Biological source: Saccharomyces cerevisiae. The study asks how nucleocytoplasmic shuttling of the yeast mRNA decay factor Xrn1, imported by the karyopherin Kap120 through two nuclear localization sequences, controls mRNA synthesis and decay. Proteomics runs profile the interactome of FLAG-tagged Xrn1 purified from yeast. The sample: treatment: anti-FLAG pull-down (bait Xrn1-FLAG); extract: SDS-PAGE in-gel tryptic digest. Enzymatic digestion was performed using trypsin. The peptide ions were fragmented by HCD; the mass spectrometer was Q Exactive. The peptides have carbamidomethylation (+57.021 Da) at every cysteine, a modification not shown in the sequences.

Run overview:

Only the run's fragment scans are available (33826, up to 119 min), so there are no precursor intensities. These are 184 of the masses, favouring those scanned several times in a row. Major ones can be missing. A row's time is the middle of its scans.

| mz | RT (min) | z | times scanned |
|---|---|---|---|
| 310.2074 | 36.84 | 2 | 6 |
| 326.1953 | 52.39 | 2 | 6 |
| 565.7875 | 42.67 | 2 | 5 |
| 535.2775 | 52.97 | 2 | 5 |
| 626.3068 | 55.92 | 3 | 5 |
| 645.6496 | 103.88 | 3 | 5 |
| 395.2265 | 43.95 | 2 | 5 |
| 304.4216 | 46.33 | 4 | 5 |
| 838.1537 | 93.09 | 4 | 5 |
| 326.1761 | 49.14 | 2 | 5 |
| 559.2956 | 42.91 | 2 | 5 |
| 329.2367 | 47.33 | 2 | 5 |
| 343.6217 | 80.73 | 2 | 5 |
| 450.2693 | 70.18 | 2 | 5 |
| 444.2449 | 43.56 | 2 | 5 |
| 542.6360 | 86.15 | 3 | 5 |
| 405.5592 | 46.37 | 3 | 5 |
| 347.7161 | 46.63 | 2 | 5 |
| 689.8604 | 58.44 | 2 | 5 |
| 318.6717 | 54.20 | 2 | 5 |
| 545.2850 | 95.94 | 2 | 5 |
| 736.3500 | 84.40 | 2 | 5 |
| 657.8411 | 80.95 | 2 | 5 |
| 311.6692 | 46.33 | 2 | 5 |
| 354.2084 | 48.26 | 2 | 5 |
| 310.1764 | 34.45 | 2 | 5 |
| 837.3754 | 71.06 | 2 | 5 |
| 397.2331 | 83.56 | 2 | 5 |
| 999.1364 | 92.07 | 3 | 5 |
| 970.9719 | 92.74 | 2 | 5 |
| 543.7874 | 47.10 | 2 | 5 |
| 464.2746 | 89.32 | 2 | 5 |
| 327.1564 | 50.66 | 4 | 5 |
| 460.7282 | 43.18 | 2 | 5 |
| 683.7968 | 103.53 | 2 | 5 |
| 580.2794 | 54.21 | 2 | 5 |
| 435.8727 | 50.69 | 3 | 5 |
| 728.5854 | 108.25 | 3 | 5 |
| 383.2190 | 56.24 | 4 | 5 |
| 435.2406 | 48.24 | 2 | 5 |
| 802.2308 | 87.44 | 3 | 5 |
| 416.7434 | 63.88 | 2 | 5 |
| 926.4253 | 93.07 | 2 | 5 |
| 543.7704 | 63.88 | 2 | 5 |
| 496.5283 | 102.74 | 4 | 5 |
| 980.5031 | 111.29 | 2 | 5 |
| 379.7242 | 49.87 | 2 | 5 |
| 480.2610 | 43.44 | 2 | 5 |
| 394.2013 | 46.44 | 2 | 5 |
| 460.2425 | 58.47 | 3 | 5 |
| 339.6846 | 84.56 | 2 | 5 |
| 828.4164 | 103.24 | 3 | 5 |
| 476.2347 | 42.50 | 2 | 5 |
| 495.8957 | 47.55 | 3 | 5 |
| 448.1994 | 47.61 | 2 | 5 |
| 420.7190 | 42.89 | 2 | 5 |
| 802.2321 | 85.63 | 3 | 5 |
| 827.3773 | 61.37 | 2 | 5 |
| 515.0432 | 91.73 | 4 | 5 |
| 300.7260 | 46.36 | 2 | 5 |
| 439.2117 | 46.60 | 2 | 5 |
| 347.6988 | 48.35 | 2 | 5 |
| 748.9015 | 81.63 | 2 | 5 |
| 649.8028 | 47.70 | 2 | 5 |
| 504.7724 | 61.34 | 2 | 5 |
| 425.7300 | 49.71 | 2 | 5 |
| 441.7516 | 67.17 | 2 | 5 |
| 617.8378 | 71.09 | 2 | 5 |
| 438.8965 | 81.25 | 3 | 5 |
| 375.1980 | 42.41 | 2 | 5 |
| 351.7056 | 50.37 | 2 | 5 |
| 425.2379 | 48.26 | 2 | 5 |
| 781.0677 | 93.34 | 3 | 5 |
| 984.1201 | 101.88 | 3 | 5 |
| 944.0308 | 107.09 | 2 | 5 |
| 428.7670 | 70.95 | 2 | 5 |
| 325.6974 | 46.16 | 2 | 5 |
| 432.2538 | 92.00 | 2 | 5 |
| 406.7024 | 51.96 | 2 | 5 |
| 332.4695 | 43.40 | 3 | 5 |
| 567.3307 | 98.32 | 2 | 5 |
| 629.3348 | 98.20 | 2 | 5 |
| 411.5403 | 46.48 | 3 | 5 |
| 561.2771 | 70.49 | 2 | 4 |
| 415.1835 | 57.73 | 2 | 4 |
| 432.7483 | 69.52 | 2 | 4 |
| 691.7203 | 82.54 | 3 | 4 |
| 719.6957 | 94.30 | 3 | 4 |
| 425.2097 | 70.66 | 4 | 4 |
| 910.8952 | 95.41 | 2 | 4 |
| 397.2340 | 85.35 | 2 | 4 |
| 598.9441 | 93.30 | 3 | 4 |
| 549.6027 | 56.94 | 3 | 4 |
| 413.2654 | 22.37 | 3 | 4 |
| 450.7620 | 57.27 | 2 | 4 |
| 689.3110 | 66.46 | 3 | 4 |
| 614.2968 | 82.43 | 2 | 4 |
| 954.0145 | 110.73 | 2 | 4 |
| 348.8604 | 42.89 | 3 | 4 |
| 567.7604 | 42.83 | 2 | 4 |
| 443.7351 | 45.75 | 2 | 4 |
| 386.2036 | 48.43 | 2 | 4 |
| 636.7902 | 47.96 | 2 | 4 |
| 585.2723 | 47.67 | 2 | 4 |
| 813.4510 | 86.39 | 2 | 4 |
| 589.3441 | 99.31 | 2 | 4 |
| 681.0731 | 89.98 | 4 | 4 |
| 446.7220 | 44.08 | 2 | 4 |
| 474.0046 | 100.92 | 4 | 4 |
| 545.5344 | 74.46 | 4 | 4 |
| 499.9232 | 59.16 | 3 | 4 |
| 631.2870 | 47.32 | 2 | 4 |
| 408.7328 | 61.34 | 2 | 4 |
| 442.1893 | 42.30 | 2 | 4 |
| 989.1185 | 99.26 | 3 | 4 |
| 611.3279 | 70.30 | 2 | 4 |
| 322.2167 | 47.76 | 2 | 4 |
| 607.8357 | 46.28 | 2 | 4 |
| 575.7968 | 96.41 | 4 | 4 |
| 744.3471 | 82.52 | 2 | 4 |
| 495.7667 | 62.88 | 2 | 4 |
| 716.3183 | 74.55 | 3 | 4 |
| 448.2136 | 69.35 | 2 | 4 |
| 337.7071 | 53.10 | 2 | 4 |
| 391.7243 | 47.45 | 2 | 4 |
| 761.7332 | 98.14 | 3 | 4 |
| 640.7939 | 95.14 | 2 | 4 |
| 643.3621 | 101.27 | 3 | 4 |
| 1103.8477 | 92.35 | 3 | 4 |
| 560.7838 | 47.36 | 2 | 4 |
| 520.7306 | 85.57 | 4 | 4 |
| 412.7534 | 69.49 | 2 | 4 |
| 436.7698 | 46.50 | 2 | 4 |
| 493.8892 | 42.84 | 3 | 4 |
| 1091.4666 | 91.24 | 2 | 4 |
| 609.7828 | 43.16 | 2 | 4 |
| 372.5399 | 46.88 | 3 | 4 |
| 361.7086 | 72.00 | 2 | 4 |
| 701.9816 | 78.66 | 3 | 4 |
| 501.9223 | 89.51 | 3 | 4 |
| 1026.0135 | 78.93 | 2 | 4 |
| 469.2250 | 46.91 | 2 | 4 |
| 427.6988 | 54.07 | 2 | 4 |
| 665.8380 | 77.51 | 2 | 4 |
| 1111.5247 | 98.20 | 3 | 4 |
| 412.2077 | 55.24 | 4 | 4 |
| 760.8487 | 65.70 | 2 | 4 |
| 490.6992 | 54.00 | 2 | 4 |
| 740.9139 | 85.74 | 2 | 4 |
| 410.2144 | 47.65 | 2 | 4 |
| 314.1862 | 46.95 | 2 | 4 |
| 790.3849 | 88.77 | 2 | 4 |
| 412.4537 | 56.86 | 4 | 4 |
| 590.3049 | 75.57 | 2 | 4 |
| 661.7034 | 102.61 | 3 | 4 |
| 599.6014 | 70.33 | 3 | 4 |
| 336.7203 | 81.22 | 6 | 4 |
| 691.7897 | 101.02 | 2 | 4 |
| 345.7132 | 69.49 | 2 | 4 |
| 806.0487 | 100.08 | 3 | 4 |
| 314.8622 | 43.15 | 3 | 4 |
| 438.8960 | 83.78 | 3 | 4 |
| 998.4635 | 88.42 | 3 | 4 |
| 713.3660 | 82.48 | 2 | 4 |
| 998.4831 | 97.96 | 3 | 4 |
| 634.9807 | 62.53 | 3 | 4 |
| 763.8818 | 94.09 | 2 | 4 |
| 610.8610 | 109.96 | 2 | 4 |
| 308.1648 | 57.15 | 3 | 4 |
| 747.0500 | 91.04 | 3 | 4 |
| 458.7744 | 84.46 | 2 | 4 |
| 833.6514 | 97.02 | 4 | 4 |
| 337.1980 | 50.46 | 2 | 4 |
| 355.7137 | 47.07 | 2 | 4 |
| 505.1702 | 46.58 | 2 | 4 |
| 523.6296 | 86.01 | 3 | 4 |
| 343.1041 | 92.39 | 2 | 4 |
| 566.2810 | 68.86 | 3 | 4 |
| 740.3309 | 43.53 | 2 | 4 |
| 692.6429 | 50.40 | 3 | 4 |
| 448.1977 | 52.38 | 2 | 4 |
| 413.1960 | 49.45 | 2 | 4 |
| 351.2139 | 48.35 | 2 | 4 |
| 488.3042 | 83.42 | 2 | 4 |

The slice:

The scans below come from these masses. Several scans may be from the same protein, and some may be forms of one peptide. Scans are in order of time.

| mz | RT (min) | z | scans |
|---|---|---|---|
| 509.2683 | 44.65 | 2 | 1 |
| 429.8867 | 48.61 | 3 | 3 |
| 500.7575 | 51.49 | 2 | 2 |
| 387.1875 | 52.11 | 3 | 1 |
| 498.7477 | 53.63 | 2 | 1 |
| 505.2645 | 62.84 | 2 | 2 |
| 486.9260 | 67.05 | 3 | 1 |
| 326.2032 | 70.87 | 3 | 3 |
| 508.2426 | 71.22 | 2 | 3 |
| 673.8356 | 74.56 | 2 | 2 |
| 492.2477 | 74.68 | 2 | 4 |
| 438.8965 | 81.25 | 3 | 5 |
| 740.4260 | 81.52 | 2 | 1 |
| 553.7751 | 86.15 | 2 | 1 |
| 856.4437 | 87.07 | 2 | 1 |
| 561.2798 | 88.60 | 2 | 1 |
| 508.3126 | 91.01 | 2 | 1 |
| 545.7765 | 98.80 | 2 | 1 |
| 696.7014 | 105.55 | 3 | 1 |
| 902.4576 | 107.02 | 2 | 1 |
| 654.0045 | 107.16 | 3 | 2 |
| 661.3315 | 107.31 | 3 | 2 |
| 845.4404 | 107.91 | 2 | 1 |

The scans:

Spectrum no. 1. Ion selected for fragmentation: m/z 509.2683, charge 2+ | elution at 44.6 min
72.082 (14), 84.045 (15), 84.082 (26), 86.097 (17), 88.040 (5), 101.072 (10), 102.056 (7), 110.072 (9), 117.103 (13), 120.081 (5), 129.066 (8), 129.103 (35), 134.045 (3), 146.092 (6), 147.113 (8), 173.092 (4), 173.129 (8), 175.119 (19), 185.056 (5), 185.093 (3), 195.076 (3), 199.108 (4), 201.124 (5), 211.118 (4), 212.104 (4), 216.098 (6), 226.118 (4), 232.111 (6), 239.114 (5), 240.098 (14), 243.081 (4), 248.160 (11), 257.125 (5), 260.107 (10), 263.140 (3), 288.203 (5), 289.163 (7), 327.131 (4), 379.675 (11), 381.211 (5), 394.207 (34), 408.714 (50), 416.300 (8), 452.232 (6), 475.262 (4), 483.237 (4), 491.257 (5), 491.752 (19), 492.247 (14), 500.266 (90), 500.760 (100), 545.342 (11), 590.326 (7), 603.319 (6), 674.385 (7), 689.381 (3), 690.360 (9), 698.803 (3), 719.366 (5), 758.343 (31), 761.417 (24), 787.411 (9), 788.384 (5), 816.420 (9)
Sequences that fit:
1. QQSEEKLR (high)
From: 5'-3' exoribonuclease 1 (XRN1, P22147)
Matched peaks:
imm E-18: 84.045
imm K-17: 84.082
imm L/I: 86.097
a1: 101.072
imm E: 102.056
y1: 175.119
int(QS): 216.098
b2-18: 239.114
b2-17: 240.098
b2: 257.125
y2: 288.203
b3-17: 327.131
y6^2: 381.211
y3: 416.300
parent-18^2: 500.266
parent-17^2: 500.760
y4: 545.342
y5: 674.385
y6: 761.417

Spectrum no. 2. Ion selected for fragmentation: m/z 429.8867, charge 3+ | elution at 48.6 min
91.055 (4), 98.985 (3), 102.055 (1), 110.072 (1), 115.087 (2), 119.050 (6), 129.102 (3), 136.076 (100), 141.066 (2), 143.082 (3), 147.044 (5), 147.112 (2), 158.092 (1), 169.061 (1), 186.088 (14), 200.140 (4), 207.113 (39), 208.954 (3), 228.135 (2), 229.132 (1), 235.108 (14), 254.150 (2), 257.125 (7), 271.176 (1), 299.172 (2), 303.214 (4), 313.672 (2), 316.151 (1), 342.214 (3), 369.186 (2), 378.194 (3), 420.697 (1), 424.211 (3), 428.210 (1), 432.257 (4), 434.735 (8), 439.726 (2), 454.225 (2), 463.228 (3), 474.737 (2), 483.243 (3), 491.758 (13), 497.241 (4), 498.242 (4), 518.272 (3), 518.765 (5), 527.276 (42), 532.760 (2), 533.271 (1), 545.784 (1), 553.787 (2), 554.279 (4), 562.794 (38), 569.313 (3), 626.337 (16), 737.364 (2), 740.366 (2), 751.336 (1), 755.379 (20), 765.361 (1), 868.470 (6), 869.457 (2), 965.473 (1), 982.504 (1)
Sequences that fit:
1. YAANIEGHERK (high)
From: 5'-3' exoribonuclease 1 (XRN1, P22147)
Matched peaks:
imm E: 102.055
imm H: 110.072
int(AA-28): 115.087
y1-18: 129.102
imm Y: 136.076
int(AA): 143.082
y1: 147.112
int(AN-28): 158.092
int(AN): 186.088
int(NI-28): 200.140
a2: 207.113
int(NI): 228.135
b2: 235.108
int(AAN): 257.125
int(ANI): 299.172
y2: 303.214
y5^2: 313.672
y6-18^2: 369.186
y6^2: 378.194
parent-17^3: 424.211
y3: 432.257
y7^2: 434.735
y8-17^2: 483.243
y8^2: 491.758
y9-18^2: 518.272
y9-17^2: 518.765
y9^2: 527.276
b5: 533.271
y10-18^2: 553.787
y10-17^2: 554.279
y10^2: 562.794
y4: 569.313
y5: 626.337
y6-18: 737.364
y6: 755.379
y7: 868.470
y8-17: 965.473
y8: 982.504

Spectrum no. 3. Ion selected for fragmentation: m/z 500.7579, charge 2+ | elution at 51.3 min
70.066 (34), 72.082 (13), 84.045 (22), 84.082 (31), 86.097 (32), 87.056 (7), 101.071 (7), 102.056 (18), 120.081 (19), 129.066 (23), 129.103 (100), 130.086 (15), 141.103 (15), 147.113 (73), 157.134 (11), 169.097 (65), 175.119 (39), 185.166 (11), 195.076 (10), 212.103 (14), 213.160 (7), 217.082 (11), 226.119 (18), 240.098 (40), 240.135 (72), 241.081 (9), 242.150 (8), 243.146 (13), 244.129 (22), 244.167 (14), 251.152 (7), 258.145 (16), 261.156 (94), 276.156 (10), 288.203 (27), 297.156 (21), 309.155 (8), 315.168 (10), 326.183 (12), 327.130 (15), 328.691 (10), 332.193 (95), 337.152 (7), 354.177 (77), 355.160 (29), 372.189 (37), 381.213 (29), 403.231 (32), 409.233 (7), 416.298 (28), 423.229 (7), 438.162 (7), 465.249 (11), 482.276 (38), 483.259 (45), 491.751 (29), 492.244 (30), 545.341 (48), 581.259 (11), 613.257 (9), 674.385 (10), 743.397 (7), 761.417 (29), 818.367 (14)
Relative to scan 1, this peptide measures about 17.02 Da lighter. Shared peaks include that scan's y1, y2, y3, y4, y5, y6 and y6^2. Shifted by that mass: scan 1's b2 to 240.098.
Sequences that fit:
1. (-17.03)-QQSEEKLR (high)
From: 5'-3' exoribonuclease 1 (XRN1, P22147)
Matched peaks:
a1: 84.045
imm K-17: 84.082
imm L/I: 86.097
imm Q: 101.071
imm E: 102.056
y1: 175.119
a2: 212.103
b2: 240.098
y2: 288.203
b3: 327.130
y5-18^2: 328.691
y6^2: 381.213
y3: 416.298
b4-18: 438.162
parent-18^2: 491.751
parent-17^2: 492.244
y4: 545.341
y5: 674.385
y6: 761.417

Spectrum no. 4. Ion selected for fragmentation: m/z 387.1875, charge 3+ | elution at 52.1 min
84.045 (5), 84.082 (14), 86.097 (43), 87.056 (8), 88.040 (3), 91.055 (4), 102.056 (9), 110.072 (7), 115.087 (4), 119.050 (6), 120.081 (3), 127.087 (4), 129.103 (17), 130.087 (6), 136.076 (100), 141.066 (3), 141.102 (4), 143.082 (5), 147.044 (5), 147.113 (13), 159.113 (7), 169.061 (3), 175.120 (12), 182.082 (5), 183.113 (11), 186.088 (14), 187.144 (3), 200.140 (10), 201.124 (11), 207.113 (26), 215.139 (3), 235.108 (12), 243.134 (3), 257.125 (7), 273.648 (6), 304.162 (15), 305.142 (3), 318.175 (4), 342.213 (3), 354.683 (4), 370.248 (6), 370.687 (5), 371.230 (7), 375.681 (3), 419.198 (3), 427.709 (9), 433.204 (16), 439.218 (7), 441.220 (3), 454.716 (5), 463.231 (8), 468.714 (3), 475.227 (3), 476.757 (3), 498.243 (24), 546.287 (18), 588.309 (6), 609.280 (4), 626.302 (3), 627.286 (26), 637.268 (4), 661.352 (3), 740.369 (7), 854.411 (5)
Relative to scan 2, this peptide measures about 128.10 Da lighter. The peaks in common include scan 2's b2. Moved by the same mass: that scan's y2 to 175.120 (y1 here), y3 to 304.162 (y2 here), y4 to 441.220 (y3 here), y5 to 498.243 (y4 here), y6 to 627.286 (y5 here).
Sequences that fit:
1. YAANIEGHER (high)
From: 5'-3' exoribonuclease 1 (XRN1, P22147)
Matched peaks:
imm E-18: 84.045
imm L/I: 86.097
imm N: 87.056
imm E: 102.056
imm H: 110.072
int(AA-28): 115.087
imm Y: 136.076
int(AA): 143.082
y1: 175.120
int(AN): 186.088
a2: 207.113
int(IE-28): 215.139
b2: 235.108
int(IE): 243.134
int(AAN): 257.125
y2: 304.162
y5-18^2: 305.142
y6^2: 370.687
y7-17^2: 419.198
y7^2: 427.709
y3: 441.220
y8-17^2: 454.716
y8^2: 463.231
y4: 498.243
y5-18: 609.280
y5: 627.286
y6: 740.369
y7: 854.411

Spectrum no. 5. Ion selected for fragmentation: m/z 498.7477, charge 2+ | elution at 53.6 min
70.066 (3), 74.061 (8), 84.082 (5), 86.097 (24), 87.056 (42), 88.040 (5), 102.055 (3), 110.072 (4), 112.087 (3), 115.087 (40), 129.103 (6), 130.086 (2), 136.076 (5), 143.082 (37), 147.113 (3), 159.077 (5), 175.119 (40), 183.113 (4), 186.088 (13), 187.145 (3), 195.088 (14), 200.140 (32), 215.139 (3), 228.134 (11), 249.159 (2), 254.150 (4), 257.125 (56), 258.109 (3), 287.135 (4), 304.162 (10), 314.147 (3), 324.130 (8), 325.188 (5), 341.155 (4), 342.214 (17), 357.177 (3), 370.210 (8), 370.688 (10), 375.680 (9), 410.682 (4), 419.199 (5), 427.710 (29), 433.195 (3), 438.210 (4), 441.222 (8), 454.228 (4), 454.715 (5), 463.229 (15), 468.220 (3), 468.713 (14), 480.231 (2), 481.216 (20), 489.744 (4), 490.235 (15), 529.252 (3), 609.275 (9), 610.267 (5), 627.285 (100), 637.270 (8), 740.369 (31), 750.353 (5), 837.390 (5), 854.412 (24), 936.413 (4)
Compared with scan 4, the neutral mass is about 163.06 Da lighter. Recurring here: that scan's y2, y3, y5, y6, y6^2, y7, y7^2 and y8^2.
Sequences that fit:
1. AANIEGHER (high)
From: 5'-3' exoribonuclease 1 (XRN1, P22147)
Matched peaks:
imm L/I: 86.097
imm N: 87.056
imm E: 102.055
imm H: 110.072
imm R-17: 112.087
a2: 115.087
b2: 143.082
y1: 175.119
int(AN): 186.088
int(GH): 195.088
int(NI-28): 200.140
int(NI): 228.134
b3: 257.125
y2-17: 287.135
y2: 304.162
y5^2: 314.147
int(EGH): 324.130
a4: 342.214
int(NIE): 357.177
b4: 370.210
y6^2: 370.688
y7-17^2: 419.199
y7^2: 427.710
y3: 441.222
y8-18^2: 454.228
y8-17^2: 454.715
y8^2: 463.229
y4-18: 480.231
y4-17: 481.216
parent-18^2: 489.744
parent-17^2: 490.235
y5-18: 609.275
y5: 627.285
y6: 740.369
y7-17: 837.390
y7: 854.412

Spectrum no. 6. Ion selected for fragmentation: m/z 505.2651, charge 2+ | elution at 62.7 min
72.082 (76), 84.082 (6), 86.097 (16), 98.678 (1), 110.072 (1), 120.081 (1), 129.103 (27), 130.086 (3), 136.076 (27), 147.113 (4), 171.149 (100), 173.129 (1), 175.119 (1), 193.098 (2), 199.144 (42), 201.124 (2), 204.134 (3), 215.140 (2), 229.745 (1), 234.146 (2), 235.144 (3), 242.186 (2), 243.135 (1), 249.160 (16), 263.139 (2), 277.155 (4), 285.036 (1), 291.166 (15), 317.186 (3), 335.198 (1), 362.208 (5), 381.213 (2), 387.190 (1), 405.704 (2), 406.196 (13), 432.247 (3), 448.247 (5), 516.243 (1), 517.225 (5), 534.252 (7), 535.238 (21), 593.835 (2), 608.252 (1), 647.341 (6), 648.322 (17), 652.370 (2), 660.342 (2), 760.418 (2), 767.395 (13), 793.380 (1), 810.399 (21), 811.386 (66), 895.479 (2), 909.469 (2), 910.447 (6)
Sequences that fit:
1. VVYIQ(+0.98)DSGK (medium)
2. VVYIQDSGK as its M+1 isotope (very low)
From: 5'-3' exoribonuclease 1 (XRN1, P22147)
Matched peaks, assuming the first:
imm V: 72.082
imm K-17: 84.082
imm L/I: 86.097
y1-18: 129.103
y1-17: 130.086
imm Y: 136.076
y1: 147.113
a2: 171.149
b2: 199.144
y2: 204.134
int(IQ(+0.98)-28): 215.140
int(VY-28): 235.144
int(IQ(+0.98)): 243.135
int(YI-28): 249.160
int(VY): 263.139
int(YI): 277.155
y3: 291.166
b3: 362.208
y4: 406.196
y5-18: 517.225
y5: 535.238
y6: 648.322
y7-18: 793.380
y7: 811.386
y8: 910.447

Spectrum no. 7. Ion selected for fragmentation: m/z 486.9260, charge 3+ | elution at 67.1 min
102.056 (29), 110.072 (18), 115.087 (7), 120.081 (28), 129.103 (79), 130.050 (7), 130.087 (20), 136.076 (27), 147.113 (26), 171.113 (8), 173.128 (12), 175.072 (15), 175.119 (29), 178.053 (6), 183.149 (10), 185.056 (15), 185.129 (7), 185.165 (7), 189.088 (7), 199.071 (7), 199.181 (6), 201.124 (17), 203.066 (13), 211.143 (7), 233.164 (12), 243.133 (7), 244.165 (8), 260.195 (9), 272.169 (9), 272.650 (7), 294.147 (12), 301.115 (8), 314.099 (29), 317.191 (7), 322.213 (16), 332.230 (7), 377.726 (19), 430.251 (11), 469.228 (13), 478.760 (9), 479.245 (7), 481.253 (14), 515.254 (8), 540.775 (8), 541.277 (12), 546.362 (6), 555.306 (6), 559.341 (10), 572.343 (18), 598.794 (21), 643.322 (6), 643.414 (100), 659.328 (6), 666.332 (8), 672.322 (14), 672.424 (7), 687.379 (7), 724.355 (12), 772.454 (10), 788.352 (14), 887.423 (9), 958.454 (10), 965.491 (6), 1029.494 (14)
Sequences that fit:
1. KTSIAAVEDHIM(+15.99)K (high)
From: 5'-3' exoribonuclease 1 (XRN1, P22147)
Matched peaks:
imm E: 102.056
imm H: 110.072
y1-18: 129.103
y1-17: 130.087
y1: 147.113
y4^2: 272.650
y2: 294.147
parent-17^3: 481.253
y9^2: 515.254
b6-17: 555.306
b6: 572.343
y5: 659.328
y6: 788.352
y7: 887.423
y8: 958.454
y9: 1029.494

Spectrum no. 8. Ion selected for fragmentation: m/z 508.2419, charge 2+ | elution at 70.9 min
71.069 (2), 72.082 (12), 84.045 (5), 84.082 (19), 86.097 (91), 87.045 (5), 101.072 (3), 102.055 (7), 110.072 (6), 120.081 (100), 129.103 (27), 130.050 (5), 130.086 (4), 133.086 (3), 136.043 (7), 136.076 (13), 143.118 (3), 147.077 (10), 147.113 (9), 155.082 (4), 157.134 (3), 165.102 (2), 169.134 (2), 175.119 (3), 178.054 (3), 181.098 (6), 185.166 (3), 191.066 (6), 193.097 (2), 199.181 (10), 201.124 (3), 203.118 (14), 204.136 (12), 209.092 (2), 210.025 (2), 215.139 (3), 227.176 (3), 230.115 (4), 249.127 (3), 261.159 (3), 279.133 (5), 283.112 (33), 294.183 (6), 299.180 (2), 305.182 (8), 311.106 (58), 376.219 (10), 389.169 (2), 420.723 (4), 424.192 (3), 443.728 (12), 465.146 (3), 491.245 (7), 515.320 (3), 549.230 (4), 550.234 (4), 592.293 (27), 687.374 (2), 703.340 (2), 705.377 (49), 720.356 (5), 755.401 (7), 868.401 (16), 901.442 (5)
Sequences that fit:
1. FM(+31.99)ITDATGK (fairly high)
From: 5'-3' exoribonuclease 1 (XRN1, P22147)
Matched peaks:
imm K-17: 84.082
imm L/I: 86.097
imm F: 120.081
y1-18: 129.103
y1-17: 130.086
y1: 147.113
y2: 204.136
int(IT): 215.139
int(ATG): 230.115
a2: 283.112
y3: 305.182
b2: 311.106
y4: 376.219
int(TDAT): 389.169
b3: 424.192
y5: 491.245
y6: 592.293
y7-18: 687.374
y7: 705.377
y8: 868.401

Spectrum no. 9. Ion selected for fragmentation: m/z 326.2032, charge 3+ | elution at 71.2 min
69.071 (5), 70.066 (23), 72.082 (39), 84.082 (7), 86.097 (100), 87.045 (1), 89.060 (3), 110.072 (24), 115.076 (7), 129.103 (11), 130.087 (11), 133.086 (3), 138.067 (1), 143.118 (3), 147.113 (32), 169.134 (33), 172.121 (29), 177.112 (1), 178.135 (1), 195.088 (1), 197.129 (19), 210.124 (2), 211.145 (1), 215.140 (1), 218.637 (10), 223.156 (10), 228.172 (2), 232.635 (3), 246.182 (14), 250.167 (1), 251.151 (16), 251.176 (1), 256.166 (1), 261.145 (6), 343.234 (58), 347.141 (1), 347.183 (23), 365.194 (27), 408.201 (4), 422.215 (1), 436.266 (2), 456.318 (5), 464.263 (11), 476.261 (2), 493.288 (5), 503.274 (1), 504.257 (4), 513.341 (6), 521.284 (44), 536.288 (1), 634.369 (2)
Sequences that fit:
1. HINVGIPVK (high)
From: 5'-3' exoribonuclease 1 (XRN1, P22147)
Matched peaks:
imm P: 70.066
imm V: 72.082
imm K-17: 84.082
imm L/I: 86.097
imm H: 110.072
y1-18: 129.103
y1-17: 130.087
y1: 147.113
int(PV-28): 169.134
y3^2: 172.121
int(PV): 197.129
int(IP): 211.145
a2: 223.156
y2-18: 228.172
b4^2: 232.635
y2: 246.182
b2: 251.151
b5^2: 261.145
y3: 343.234
b3-18: 347.183
b3: 365.194
a4: 436.266
y4: 456.318
b4: 464.263
a5: 493.288
b5-18: 503.274
b5-17: 504.257
y5: 513.341
b5: 521.284
b6: 634.369

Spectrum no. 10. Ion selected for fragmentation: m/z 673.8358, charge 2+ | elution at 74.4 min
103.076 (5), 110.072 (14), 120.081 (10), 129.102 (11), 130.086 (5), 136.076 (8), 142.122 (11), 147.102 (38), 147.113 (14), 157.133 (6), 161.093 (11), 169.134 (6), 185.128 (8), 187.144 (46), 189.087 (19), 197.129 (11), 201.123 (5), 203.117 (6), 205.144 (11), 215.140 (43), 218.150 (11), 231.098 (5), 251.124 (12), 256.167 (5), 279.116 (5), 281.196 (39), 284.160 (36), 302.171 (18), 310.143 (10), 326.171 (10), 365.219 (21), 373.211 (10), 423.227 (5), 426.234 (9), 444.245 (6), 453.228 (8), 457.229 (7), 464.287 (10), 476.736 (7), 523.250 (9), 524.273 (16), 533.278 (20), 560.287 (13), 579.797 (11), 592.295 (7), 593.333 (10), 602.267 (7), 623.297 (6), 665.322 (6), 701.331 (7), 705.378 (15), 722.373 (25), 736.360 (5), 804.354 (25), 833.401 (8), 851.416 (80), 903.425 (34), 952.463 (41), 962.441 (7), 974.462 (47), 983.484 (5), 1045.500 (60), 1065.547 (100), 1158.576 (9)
Sequences that fit:
1. TSIAAVEDHIM(+31.99)K (fairly high)
From: 5'-3' exoribonuclease 1 (XRN1, P22147)
Matched peaks:
imm H: 110.072
y1-18: 129.102
y1-17: 130.086
y1: 147.113
a2: 161.093
b2: 189.087
int(IAA): 256.167
b3-18: 284.160
b3: 302.171
y2: 310.143
b4: 373.211
y3: 423.227
b5-18: 426.234
b5: 444.245
y9^2: 523.250
y4: 560.287
y10^2: 579.797
parent-17^2: 665.322
y6: 804.354
y7: 903.425
y8: 974.462
y9: 1045.500
y10: 1158.576

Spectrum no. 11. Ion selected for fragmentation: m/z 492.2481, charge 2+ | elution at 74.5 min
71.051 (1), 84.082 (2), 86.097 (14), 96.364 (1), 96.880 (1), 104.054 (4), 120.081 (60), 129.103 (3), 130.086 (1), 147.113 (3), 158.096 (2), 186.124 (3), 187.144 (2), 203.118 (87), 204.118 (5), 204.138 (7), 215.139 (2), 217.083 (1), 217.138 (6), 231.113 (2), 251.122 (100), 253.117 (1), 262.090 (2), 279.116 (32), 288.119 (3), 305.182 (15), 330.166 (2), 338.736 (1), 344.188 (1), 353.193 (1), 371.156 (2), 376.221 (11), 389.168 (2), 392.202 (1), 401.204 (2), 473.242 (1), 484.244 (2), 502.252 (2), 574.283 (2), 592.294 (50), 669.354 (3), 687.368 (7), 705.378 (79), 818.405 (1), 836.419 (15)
Relative to scan 8, the neutral mass is about 31.99 Da lighter. Shared peaks include scan 8's y1, y3, y4, y6 and y7. Moved by the same mass: scan 8's b2 to 279.116, b3 to 392.202, y8 to 836.419.
Sequences that fit:
1. FMITDATGK (high)
From: 5'-3' exoribonuclease 1 (XRN1, P22147)
Matched peaks:
imm K-17: 84.082
imm L/I: 86.097
imm M: 104.054
imm F: 120.081
y1-18: 129.103
y1-17: 130.086
y1: 147.113
y2-18: 186.124
int(IT-28): 187.144
int(IT): 215.139
int(TD): 217.083
a2: 251.122
b2: 279.116
int(TDA): 288.119
y3: 305.182
int(ITD): 330.166
y7-18^2: 344.188
y7^2: 353.193
y4: 376.221
int(TDAT): 389.168
b3: 392.202
int(ITDA): 401.204
y6-18: 574.283
y6: 592.294
y7-18: 687.368
y7: 705.378
y8-18: 818.405
y8: 836.419

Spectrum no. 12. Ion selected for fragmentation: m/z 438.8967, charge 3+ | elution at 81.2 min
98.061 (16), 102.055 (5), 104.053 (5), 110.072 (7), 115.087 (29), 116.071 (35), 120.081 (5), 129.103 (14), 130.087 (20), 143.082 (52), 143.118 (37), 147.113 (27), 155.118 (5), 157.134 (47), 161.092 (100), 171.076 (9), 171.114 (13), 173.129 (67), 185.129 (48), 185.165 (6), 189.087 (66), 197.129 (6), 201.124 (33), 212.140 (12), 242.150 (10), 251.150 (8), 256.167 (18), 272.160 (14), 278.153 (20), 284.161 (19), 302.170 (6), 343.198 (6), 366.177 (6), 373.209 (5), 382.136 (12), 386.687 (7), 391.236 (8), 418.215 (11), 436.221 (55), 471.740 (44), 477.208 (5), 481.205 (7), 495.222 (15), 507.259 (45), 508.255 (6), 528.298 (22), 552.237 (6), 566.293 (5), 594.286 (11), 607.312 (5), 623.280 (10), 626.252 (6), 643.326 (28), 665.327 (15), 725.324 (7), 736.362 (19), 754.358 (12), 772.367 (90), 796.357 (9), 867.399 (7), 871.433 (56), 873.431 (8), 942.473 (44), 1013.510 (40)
Compared with scan 10, the neutral mass is about 31.99 Da lighter. Shared peaks include that scan's b2, b3, b4 and y1. Moved by the same mass: that scan's y2 to 278.153, y3 to 391.236, y4 to 528.298, y6 to 772.367, y7 to 871.433.
Sequences that fit:
1. TSIAAVEDHIMK (high)
From: 5'-3' exoribonuclease 1 (XRN1, P22147)
Matched peaks:
imm E: 102.055
imm M: 104.053
imm H: 110.072
int(AA-28): 115.087
y1-18: 129.103
y1-17: 130.087
int(AA): 143.082
int(AV-28): 143.118
y1: 147.113
int(IA-28): 157.134
a2: 161.092
b2-18: 171.076
int(AV): 171.114
int(SI-28): 173.129
int(IA): 185.129
b2: 189.087
int(SI): 201.124
int(AAV): 242.150
int(HI): 251.150
int(IAA): 256.167
int(SIA): 272.160
y2: 278.153
b3-18: 284.161
b3: 302.170
int(SIAA): 343.198
int(DHI): 366.177
b4: 373.209
int(EDH): 382.136
y6^2: 386.687
y3: 391.236
y7^2: 436.221
y8^2: 471.740
int(VEDH): 481.205
int(EDHI): 495.222
y9^2: 507.259
y4: 528.298
y11^2: 607.312
y5: 643.326
y6-18: 754.358
y6: 772.367
y7: 871.433
y8: 942.473
y9: 1013.510

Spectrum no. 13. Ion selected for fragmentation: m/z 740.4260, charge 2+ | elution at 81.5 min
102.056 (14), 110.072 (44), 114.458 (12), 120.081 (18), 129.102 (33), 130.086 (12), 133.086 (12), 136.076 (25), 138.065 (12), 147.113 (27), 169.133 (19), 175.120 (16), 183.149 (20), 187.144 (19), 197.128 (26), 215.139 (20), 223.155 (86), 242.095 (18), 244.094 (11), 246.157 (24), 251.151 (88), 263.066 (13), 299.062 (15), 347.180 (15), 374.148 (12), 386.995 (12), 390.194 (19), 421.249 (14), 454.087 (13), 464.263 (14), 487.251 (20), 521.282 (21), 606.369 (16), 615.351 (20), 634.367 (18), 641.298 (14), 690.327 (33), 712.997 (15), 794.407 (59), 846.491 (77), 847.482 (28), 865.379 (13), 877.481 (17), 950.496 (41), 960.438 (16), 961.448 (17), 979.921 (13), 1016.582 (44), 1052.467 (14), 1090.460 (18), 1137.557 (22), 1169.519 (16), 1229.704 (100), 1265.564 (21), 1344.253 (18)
Compared with scan 9, the neutral mass is about 503.25 Da heavier. The peaks in common include that scan's b2, b4, b5 and b6. Shifted by that mass: that scan's y3 to 846.491 (y7 here), y5 to 1016.582 (y9 here).
Sequences that fit:
1. HINVGIPVKFEAR (high)
From: 5'-3' exoribonuclease 1 (XRN1, P22147)
Matched peaks:
imm E: 102.056
imm H: 110.072
imm F: 120.081
int(PV-28): 169.133
y1: 175.120
int(PV): 197.128
a2: 223.155
y2: 246.157
b2: 251.151
b3-18: 347.180
b4: 464.263
b5: 521.282
a6: 606.369
y11^2: 615.351
b6: 634.367
y7: 846.491
y9: 1016.582
y11: 1229.704

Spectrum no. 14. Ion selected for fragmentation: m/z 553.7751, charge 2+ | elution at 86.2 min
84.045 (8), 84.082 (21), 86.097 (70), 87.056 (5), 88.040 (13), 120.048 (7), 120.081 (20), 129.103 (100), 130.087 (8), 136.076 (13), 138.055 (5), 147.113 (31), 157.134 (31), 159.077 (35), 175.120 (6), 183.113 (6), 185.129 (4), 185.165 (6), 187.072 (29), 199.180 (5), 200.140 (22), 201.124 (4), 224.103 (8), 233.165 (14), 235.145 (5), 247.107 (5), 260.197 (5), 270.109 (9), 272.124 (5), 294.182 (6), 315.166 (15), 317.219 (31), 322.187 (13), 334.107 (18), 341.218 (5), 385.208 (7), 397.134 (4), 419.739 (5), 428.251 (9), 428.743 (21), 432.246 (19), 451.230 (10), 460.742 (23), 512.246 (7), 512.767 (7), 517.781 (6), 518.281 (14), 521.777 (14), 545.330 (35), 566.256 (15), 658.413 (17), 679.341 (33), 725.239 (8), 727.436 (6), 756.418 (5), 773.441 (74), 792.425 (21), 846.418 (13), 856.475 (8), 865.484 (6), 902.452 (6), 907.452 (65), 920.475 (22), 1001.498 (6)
Sequences that fit:
1. DAM(+15.99)N(+0.98)LLDGIK (high)
From: 5'-3' exoribonuclease 1 (XRN1, P22147)
Matched peaks:
imm K-17: 84.082
imm L/I: 86.097
a1: 88.040
y1-18: 129.103
y1-17: 130.087
y1: 147.113
a2: 159.077
b2: 187.072
y2: 260.197
b3-64: 270.109
y3: 317.219
b3: 334.107
y8-64^2: 428.743
y4: 432.246
y8^2: 460.742
parent-64^2: 521.777
y5: 545.330
y6: 658.413
y7-17: 756.418
y7: 773.441
y8-64: 856.475
y8: 920.475

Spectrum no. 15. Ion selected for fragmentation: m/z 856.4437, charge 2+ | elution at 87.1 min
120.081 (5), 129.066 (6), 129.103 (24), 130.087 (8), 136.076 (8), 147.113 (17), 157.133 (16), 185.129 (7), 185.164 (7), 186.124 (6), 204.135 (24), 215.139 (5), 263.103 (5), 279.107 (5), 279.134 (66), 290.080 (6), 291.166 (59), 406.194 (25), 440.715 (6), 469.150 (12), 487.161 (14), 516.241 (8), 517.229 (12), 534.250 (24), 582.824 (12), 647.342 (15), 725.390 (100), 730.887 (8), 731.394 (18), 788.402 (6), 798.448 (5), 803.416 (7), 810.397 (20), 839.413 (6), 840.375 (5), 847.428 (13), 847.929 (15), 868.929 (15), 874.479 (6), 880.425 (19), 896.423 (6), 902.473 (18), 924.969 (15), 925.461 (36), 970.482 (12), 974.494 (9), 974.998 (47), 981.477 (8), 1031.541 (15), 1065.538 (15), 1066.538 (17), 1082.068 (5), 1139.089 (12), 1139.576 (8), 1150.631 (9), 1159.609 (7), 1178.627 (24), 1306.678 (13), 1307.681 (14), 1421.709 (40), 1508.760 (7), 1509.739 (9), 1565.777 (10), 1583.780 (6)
Sequences that fit:
1. FDLGDRVVYIQDSGK (fairly high)
From: 5'-3' exoribonuclease 1 (XRN1, P22147)
Matched peaks:
imm F: 120.081
y1-18: 129.103
y1-17: 130.087
imm Y: 136.076
y1: 147.113
y2-18: 186.124
y2: 204.135
b2: 263.103
y3: 291.166
y4: 406.194
y5-18: 516.241
y5-17: 517.229
y5: 534.250
y10^2: 582.824
y6: 647.342
y13^2: 725.390
b7: 803.416
y7: 810.397
parent-18^2: 847.428
parent-17^2: 847.929
a8: 874.479
b8: 902.473
b9: 1065.538
b9 M+1: 1066.538
a10: 1150.631
b10: 1178.627
b11: 1306.678
b11 M+1: 1307.681
b12: 1421.709
b14: 1565.777

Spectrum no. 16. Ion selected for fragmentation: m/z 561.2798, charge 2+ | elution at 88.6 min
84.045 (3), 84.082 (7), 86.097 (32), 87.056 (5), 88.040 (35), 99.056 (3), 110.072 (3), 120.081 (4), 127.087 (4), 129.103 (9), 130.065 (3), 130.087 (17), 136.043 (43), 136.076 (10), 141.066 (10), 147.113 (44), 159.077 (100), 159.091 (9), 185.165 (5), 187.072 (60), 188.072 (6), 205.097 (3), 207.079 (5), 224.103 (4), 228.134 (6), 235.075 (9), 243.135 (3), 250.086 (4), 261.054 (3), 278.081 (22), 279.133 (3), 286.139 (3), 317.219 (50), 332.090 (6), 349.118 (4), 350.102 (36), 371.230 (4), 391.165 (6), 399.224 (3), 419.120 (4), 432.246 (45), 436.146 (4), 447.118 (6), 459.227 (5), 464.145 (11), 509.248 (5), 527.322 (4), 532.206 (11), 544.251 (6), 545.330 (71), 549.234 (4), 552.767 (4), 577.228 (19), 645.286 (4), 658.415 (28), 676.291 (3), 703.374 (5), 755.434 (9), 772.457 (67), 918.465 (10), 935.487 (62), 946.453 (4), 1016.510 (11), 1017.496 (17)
Against scan 14, the neutral mass is about 15.01 Da heavier. Shared peaks include that scan's b2, y1, y3, y4, y5 and y6. Moved by the same mass: scan 14's y8 to 935.487.
Sequences that fit:
1. DAM(+31.99)NLLDGIK (fairly high)
From: 5'-3' exoribonuclease 1 (XRN1, P22147)
Matched peaks:
imm K-17: 84.082
imm L/I: 86.097
imm N: 87.056
a1: 88.040
y1-18: 129.103
y1-17: 130.087
y1: 147.113
a2: 159.077
b2: 187.072
int(AM(+31.99)-28): 207.079
int(NL): 228.134
int(AM(+31.99)): 235.075
int(M(+31.99)N-28): 250.086
int(M(+31.99)N): 278.081
int(LDG): 286.139
y3: 317.219
b3-18: 332.090
int(AM(+31.99)N): 349.118
b3: 350.102
int(M(+31.99)NL): 391.165
int(LLDG): 399.224
y4: 432.246
b4-17: 447.118
b4: 464.145
y5-18: 527.322
y5: 545.330
a5: 549.234
parent-17^2: 552.767
b5: 577.228
y6: 658.415
y7-17: 755.434
y7: 772.457
y8-17: 918.465
y8: 935.487

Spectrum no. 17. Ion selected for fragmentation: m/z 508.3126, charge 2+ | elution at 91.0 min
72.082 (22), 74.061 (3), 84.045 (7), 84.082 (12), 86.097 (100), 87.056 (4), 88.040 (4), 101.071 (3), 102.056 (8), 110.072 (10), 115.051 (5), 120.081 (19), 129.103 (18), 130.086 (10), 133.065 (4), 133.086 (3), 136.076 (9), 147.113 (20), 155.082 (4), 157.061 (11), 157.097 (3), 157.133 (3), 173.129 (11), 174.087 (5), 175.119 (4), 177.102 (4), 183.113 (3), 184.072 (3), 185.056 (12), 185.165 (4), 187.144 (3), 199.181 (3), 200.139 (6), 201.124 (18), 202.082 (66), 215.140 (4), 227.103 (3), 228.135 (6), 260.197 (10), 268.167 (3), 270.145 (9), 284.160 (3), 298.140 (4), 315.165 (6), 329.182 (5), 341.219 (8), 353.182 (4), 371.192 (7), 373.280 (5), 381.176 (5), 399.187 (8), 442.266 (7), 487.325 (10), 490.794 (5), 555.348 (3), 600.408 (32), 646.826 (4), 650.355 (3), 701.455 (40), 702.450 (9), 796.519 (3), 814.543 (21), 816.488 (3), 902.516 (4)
Sequences that fit:
1. SNLTLNLLK (high)
From: 5'-3' exoribonuclease 1 (XRN1, P22147)
Matched peaks:
imm T: 74.061
imm K-17: 84.082
imm L/I: 86.097
imm N: 87.056
y1-18: 129.103
y1-17: 130.086
y1: 147.113
a2: 174.087
b2-18: 184.072
b2-17: 185.056
int(LT-28): 187.144
int(NL-28): 200.139
b2: 202.082
int(LT): 215.140
int(NL): 228.135
y2: 260.197
b3-17: 298.140
b3: 315.165
int(NLT): 329.182
int(LNL): 341.219
y3: 373.280
b4-17: 399.187
int(NLTL): 442.266
y4: 487.325
y5: 600.408
y6: 701.455
y7: 814.543

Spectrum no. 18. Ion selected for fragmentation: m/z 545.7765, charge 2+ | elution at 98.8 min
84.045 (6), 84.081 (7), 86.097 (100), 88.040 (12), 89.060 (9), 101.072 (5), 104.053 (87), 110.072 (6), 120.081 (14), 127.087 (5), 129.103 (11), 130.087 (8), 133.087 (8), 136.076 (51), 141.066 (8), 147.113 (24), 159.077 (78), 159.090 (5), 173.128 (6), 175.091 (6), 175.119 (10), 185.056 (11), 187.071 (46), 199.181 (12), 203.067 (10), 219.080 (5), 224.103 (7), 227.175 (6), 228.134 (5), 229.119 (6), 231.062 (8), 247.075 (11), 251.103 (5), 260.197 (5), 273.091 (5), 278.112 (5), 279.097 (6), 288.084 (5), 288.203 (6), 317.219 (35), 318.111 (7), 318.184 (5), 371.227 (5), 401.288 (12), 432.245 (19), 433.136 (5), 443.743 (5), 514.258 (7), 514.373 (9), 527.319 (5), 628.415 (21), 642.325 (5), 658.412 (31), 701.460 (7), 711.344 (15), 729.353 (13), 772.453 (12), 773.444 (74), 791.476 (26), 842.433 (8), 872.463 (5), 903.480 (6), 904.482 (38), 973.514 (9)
Against scan 14, the neutral mass is about 16.00 Da lighter. Shared peaks include that scan's b2, y1, y2, y3, y4, y6 and y7. Moved by the same mass: that scan's b3 to 318.111, y8 to 904.482.
Sequences that fit:
1. DAMN(+0.98)LLDGIK (high)
From: 5'-3' exoribonuclease 1 (XRN1, P22147)
Matched peaks:
imm K-17: 84.081
imm L/I: 86.097
a1: 88.040
imm M: 104.053
y1-18: 129.103
y1-17: 130.087
y1: 147.113
a2: 159.077
b2: 187.071
int(LL-28): 199.181
int(MN(+0.98)-28): 219.080
int(LL): 227.175
int(N(+0.98)L): 229.119
int(MN(+0.98)): 247.075
y2: 260.197
y3: 317.219
b3: 318.111
y4: 432.245
b4: 433.136
y8-18^2: 443.743
y5-18: 527.319
y6: 658.412
y7: 773.444
y8: 904.482

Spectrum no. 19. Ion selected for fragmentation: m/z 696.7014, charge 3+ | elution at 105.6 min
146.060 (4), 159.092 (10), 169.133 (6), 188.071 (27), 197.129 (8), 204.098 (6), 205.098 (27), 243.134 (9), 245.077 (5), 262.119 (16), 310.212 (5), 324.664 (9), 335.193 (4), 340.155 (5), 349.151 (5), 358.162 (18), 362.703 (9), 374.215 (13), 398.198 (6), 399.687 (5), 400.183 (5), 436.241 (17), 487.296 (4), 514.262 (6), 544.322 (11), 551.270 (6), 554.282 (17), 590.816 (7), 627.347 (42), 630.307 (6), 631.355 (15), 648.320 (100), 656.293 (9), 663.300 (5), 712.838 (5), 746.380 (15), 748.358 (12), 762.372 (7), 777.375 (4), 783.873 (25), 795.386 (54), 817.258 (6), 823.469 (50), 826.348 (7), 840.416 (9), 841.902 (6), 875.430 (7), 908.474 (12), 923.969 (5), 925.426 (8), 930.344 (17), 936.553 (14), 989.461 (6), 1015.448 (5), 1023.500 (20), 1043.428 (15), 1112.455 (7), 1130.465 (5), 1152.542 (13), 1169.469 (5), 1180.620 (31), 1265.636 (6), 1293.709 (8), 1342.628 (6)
Sequences that fit:
1. KVGNDIPVLEDLFPDTSTK (high)
From: 5'-3' exoribonuclease 1 (XRN1, P22147)
Matched peaks:
int(PV-28): 169.133
int(PV): 197.129
int(LE): 243.134
int(ED): 245.077
int(IPV): 310.212
y6^2: 324.664
y3: 335.193
int(LED): 358.162
b7^2: 362.703
y7^2: 398.198
int(GNDI): 400.183
y4: 436.241
b5: 514.262
y5: 551.270
int(PVLED): 554.282
b11^2: 590.816
b6: 627.347
y6-18: 630.307
y6: 648.320
y7-18: 777.375
y7: 795.386
b8: 823.469
y8: 908.474
b9: 936.553
y9: 1023.500
y10: 1152.542
b11: 1180.620
y11: 1265.636
b12: 1293.709

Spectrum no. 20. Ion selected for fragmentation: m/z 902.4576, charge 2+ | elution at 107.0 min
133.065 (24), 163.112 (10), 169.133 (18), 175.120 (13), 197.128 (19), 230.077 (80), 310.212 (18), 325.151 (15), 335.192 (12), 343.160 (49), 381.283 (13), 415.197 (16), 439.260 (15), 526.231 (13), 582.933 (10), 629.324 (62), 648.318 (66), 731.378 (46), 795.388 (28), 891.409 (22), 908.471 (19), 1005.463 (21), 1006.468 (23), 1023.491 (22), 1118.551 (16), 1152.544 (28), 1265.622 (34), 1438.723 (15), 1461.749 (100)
Compared with scan 19, this peptide measures about 284.18 Da lighter. The peaks in common include scan 19's y3, y6, y7, y8, y9, y10 and y11. Moved by the same mass: scan 19's b5 to 230.077 (b2 here), b6 to 343.160 (b3 here).
Sequences that fit:
1. NDIPVLEDLFPDTSTK (high)
From: 5'-3' exoribonuclease 1 (XRN1, P22147)
Matched peaks:
int(PV-28): 169.133
int(PV): 197.128
b2: 230.077
int(IPV): 310.212
b3-18: 325.151
y3: 335.192
b3: 343.160
y6: 648.318
y13^2: 731.378
y7: 795.388
y8: 908.471
y9-17: 1006.468
y9: 1023.491
y10: 1152.544
y11: 1265.622
y13: 1461.749

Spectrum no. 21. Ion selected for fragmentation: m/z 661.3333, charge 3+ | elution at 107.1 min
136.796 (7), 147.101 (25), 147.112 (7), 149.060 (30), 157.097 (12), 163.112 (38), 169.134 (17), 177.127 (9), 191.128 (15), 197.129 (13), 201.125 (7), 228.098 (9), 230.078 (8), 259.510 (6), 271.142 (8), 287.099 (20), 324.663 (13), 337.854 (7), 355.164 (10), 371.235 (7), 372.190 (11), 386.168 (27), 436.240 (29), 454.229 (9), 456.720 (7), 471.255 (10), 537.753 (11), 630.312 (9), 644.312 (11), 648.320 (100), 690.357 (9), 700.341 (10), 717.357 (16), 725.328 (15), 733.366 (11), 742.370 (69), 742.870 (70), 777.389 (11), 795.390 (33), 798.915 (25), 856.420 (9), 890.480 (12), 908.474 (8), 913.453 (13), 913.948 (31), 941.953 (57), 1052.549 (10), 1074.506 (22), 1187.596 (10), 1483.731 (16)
Compared with scan 19, the neutral mass is about 106.10 Da lighter. Recurring here: that scan's y4, y6, y6^2, y7 and y8. Moved by the same mass: scan 19's b11 to 1074.506 (b10 here), b12 to 1187.596 (b11 here).
Sequences that fit:
1. VGNDIPVLEDLFPDTSTK and a sodium ion in place of a proton (+21.982 Da), position not fixed by the fragments (fairly high)
From: 5'-3' exoribonuclease 1 (XRN1, P22147)
Matched peaks:
y1: 147.112
b2: 157.097
int(PV-28): 169.134
int(PV): 197.129
int(ND): 230.078
b3: 271.142
int(GND): 287.099
y6^2: 324.663
b4: 386.168
y4: 436.240
y6-18: 630.312
y11^2: 644.312
y6: 648.320
y13-18^2: 733.366
y13^2: 742.370
y13^2 M+1: 742.870
y7-18: 777.389
y7: 795.390
y14^2: 798.915
y15^2: 856.420
y8: 908.474
y16^2: 913.453
y17^2: 941.953
b10: 1074.506
b11: 1187.596
y13: 1483.731

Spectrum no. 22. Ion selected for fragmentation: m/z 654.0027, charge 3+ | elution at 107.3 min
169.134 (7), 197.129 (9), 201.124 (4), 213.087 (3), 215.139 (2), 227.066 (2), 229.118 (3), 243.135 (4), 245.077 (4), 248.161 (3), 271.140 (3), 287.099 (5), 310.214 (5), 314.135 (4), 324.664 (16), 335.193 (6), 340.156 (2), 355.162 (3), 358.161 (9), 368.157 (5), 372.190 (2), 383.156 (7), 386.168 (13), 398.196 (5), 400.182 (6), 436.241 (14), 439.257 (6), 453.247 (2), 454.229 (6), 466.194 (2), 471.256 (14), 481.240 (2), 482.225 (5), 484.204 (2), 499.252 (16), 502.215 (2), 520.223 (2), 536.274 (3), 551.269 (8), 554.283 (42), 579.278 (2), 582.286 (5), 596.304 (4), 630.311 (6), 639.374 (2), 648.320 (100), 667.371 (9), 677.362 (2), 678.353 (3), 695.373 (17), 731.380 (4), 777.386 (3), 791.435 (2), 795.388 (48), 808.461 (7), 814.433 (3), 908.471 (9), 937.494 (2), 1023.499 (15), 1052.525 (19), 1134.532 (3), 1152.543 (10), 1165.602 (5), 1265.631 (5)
Compared with scan 21, the neutral mass is about 21.99 Da lighter. The peaks in common include that scan's b3, b4, y4, y6, y6^2, y7 and y8. Moved by the same mass, divided by the ion's charge: scan 21's b10 to 1052.525, b11 to 1165.602, y13^2 to 731.380.
Sequences that fit:
1. VGNDIPVLEDLFPDTSTK (high)
From: 5'-3' exoribonuclease 1 (XRN1, P22147)
Matched peaks:
int(PV-28): 169.134
int(PV): 197.129
int(DI-28): 201.124
int(PD): 213.087
int(LE-28): 215.139
int(ED-18): 227.066
int(DI): 229.118
int(LE): 243.135
int(ED): 245.077
y2: 248.161
b3: 271.140
int(GND): 287.099
int(IPV): 310.214
int(PDT): 314.135
y6^2: 324.664
y3: 335.193
int(LED): 358.161
b4-18: 368.157
b4: 386.168
y7^2: 398.196
int(GNDI): 400.182
y4: 436.241
int(PVLE): 439.257
a5: 471.256
b5-18: 481.240
b5-17: 482.225
b5: 499.252
int(PDTST): 502.215
y5: 551.269
int(PVLED): 554.283
b6-17: 579.278
b6: 596.304
y6-18: 630.311
y6: 648.320
int(PVLEDL): 667.371
b7-18: 677.362
b7-17: 678.353
b7: 695.373
y13^2: 731.380
b8-17: 791.435
y7: 795.388
b8: 808.461
y8: 908.471
b9: 937.494
y9: 1023.499
b10: 1052.525
y10-18: 1134.532
y10: 1152.543
b11: 1165.602
y11: 1265.631

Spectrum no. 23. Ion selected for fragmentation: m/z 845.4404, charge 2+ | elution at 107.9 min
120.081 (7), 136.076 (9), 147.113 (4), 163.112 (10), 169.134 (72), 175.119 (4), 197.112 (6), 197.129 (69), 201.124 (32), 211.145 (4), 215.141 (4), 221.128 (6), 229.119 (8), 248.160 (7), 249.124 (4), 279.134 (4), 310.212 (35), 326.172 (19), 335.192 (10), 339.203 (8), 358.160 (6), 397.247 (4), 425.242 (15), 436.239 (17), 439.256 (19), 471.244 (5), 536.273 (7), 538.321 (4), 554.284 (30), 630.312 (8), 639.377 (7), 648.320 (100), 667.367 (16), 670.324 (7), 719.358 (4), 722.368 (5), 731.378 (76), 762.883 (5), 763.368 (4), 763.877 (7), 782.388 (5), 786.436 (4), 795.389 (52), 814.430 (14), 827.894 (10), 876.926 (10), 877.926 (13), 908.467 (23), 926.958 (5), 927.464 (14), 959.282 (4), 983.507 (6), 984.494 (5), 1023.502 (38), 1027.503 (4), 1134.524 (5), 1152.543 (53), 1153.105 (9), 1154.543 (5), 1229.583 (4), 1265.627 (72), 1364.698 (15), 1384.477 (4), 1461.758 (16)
Relative to scan 20, this peptide measures about 114.03 Da lighter. The peaks in common include that scan's y6, y7, y8, y9, y10, y11, y13 and y13^2. Shifted by that mass: scan 20's b3 to 229.119 (b2 here).
Sequences that fit:
1. DIPVLEDLFPDTSTK (fairly high)
From: 5'-3' exoribonuclease 1 (XRN1, P22147)
Matched peaks:
imm F: 120.081
y1: 147.113
int(PV-28): 169.134
int(PV): 197.129
a2: 201.124
int(IP): 211.145
b2: 229.119
y2: 248.160
int(IPV): 310.212
b3: 326.172
y3: 335.192
int(LED): 358.160
a4: 397.247
b4: 425.242
y4: 436.239
int(PVLE): 439.256
int(LEDL): 471.244
b5: 538.321
int(PVLED): 554.284
y6-18: 630.312
y6: 648.320
b6: 667.367
y13-18^2: 722.368
y13^2: 731.378
b7: 782.388
y7: 795.389
y8: 908.467
y9: 1023.502
y10-18: 1134.524
y10: 1152.543
y11: 1265.627
y12: 1364.698
y13: 1461.758

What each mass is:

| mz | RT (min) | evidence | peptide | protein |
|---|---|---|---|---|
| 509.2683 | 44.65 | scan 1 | QQSEEKLR | XRN1 |
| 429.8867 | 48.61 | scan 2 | YAANIEGHERK | XRN1 |
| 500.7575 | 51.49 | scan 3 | (-17.03)-QQSEEKLR | XRN1 |
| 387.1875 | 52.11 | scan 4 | YAANIEGHER | XRN1 |
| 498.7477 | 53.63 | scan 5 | AANIEGHER | XRN1 |
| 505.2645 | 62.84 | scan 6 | VVYIQ(+0.98)DSGK (uncertain) | XRN1 |
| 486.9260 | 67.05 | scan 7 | KTSIAAVEDHIM(+15.99)K | XRN1 |
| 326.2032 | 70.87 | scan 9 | HINVGIPVK | XRN1 |
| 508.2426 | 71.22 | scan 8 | FM(+31.99)ITDATGK | XRN1 |
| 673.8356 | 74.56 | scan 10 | TSIAAVEDHIM(+31.99)K | XRN1 |
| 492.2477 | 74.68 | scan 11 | FMITDATGK | XRN1 |
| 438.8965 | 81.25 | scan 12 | TSIAAVEDHIMK | XRN1 |
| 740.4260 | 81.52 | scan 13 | HINVGIPVKFEAR | XRN1 |
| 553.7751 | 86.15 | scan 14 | DAM(+15.99)N(+0.98)LLDGIK | XRN1 |
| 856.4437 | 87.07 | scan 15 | FDLGDRVVYIQDSGK | XRN1 |
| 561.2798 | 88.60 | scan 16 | DAM(+31.99)NLLDGIK | XRN1 |
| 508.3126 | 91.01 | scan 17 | SNLTLNLLK | XRN1 |
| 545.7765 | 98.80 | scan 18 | DAMN(+0.98)LLDGIK | XRN1 |
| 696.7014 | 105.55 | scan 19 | KVGNDIPVLEDLFPDTSTK | XRN1 |
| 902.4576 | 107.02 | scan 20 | NDIPVLEDLFPDTSTK | XRN1 |
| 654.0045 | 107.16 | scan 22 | VGNDIPVLEDLFPDTSTK | XRN1 |
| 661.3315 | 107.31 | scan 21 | VGNDIPVLEDLFPDTSTK with a sodium ion in place of a proton (+21.982 Da) (unlocalised) | XRN1 |
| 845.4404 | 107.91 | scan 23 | DIPVLEDLFPDTSTK | XRN1 |

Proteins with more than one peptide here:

- Scans 1, 2, 3, 4, 5, 6, 7, 8, 9, 10, 11, 12, 13, 14, 15, 16, 17, 18, 19, 20, 21, 22 and 23: 17 peptides of 5'-3' exoribonuclease 1 (XRN1, P22147). These scans cover residues 1005-1026, 1044-1052, 1067-1095, 1117-1140, 1165-1179 and 1273-1280 of its 1528 residues.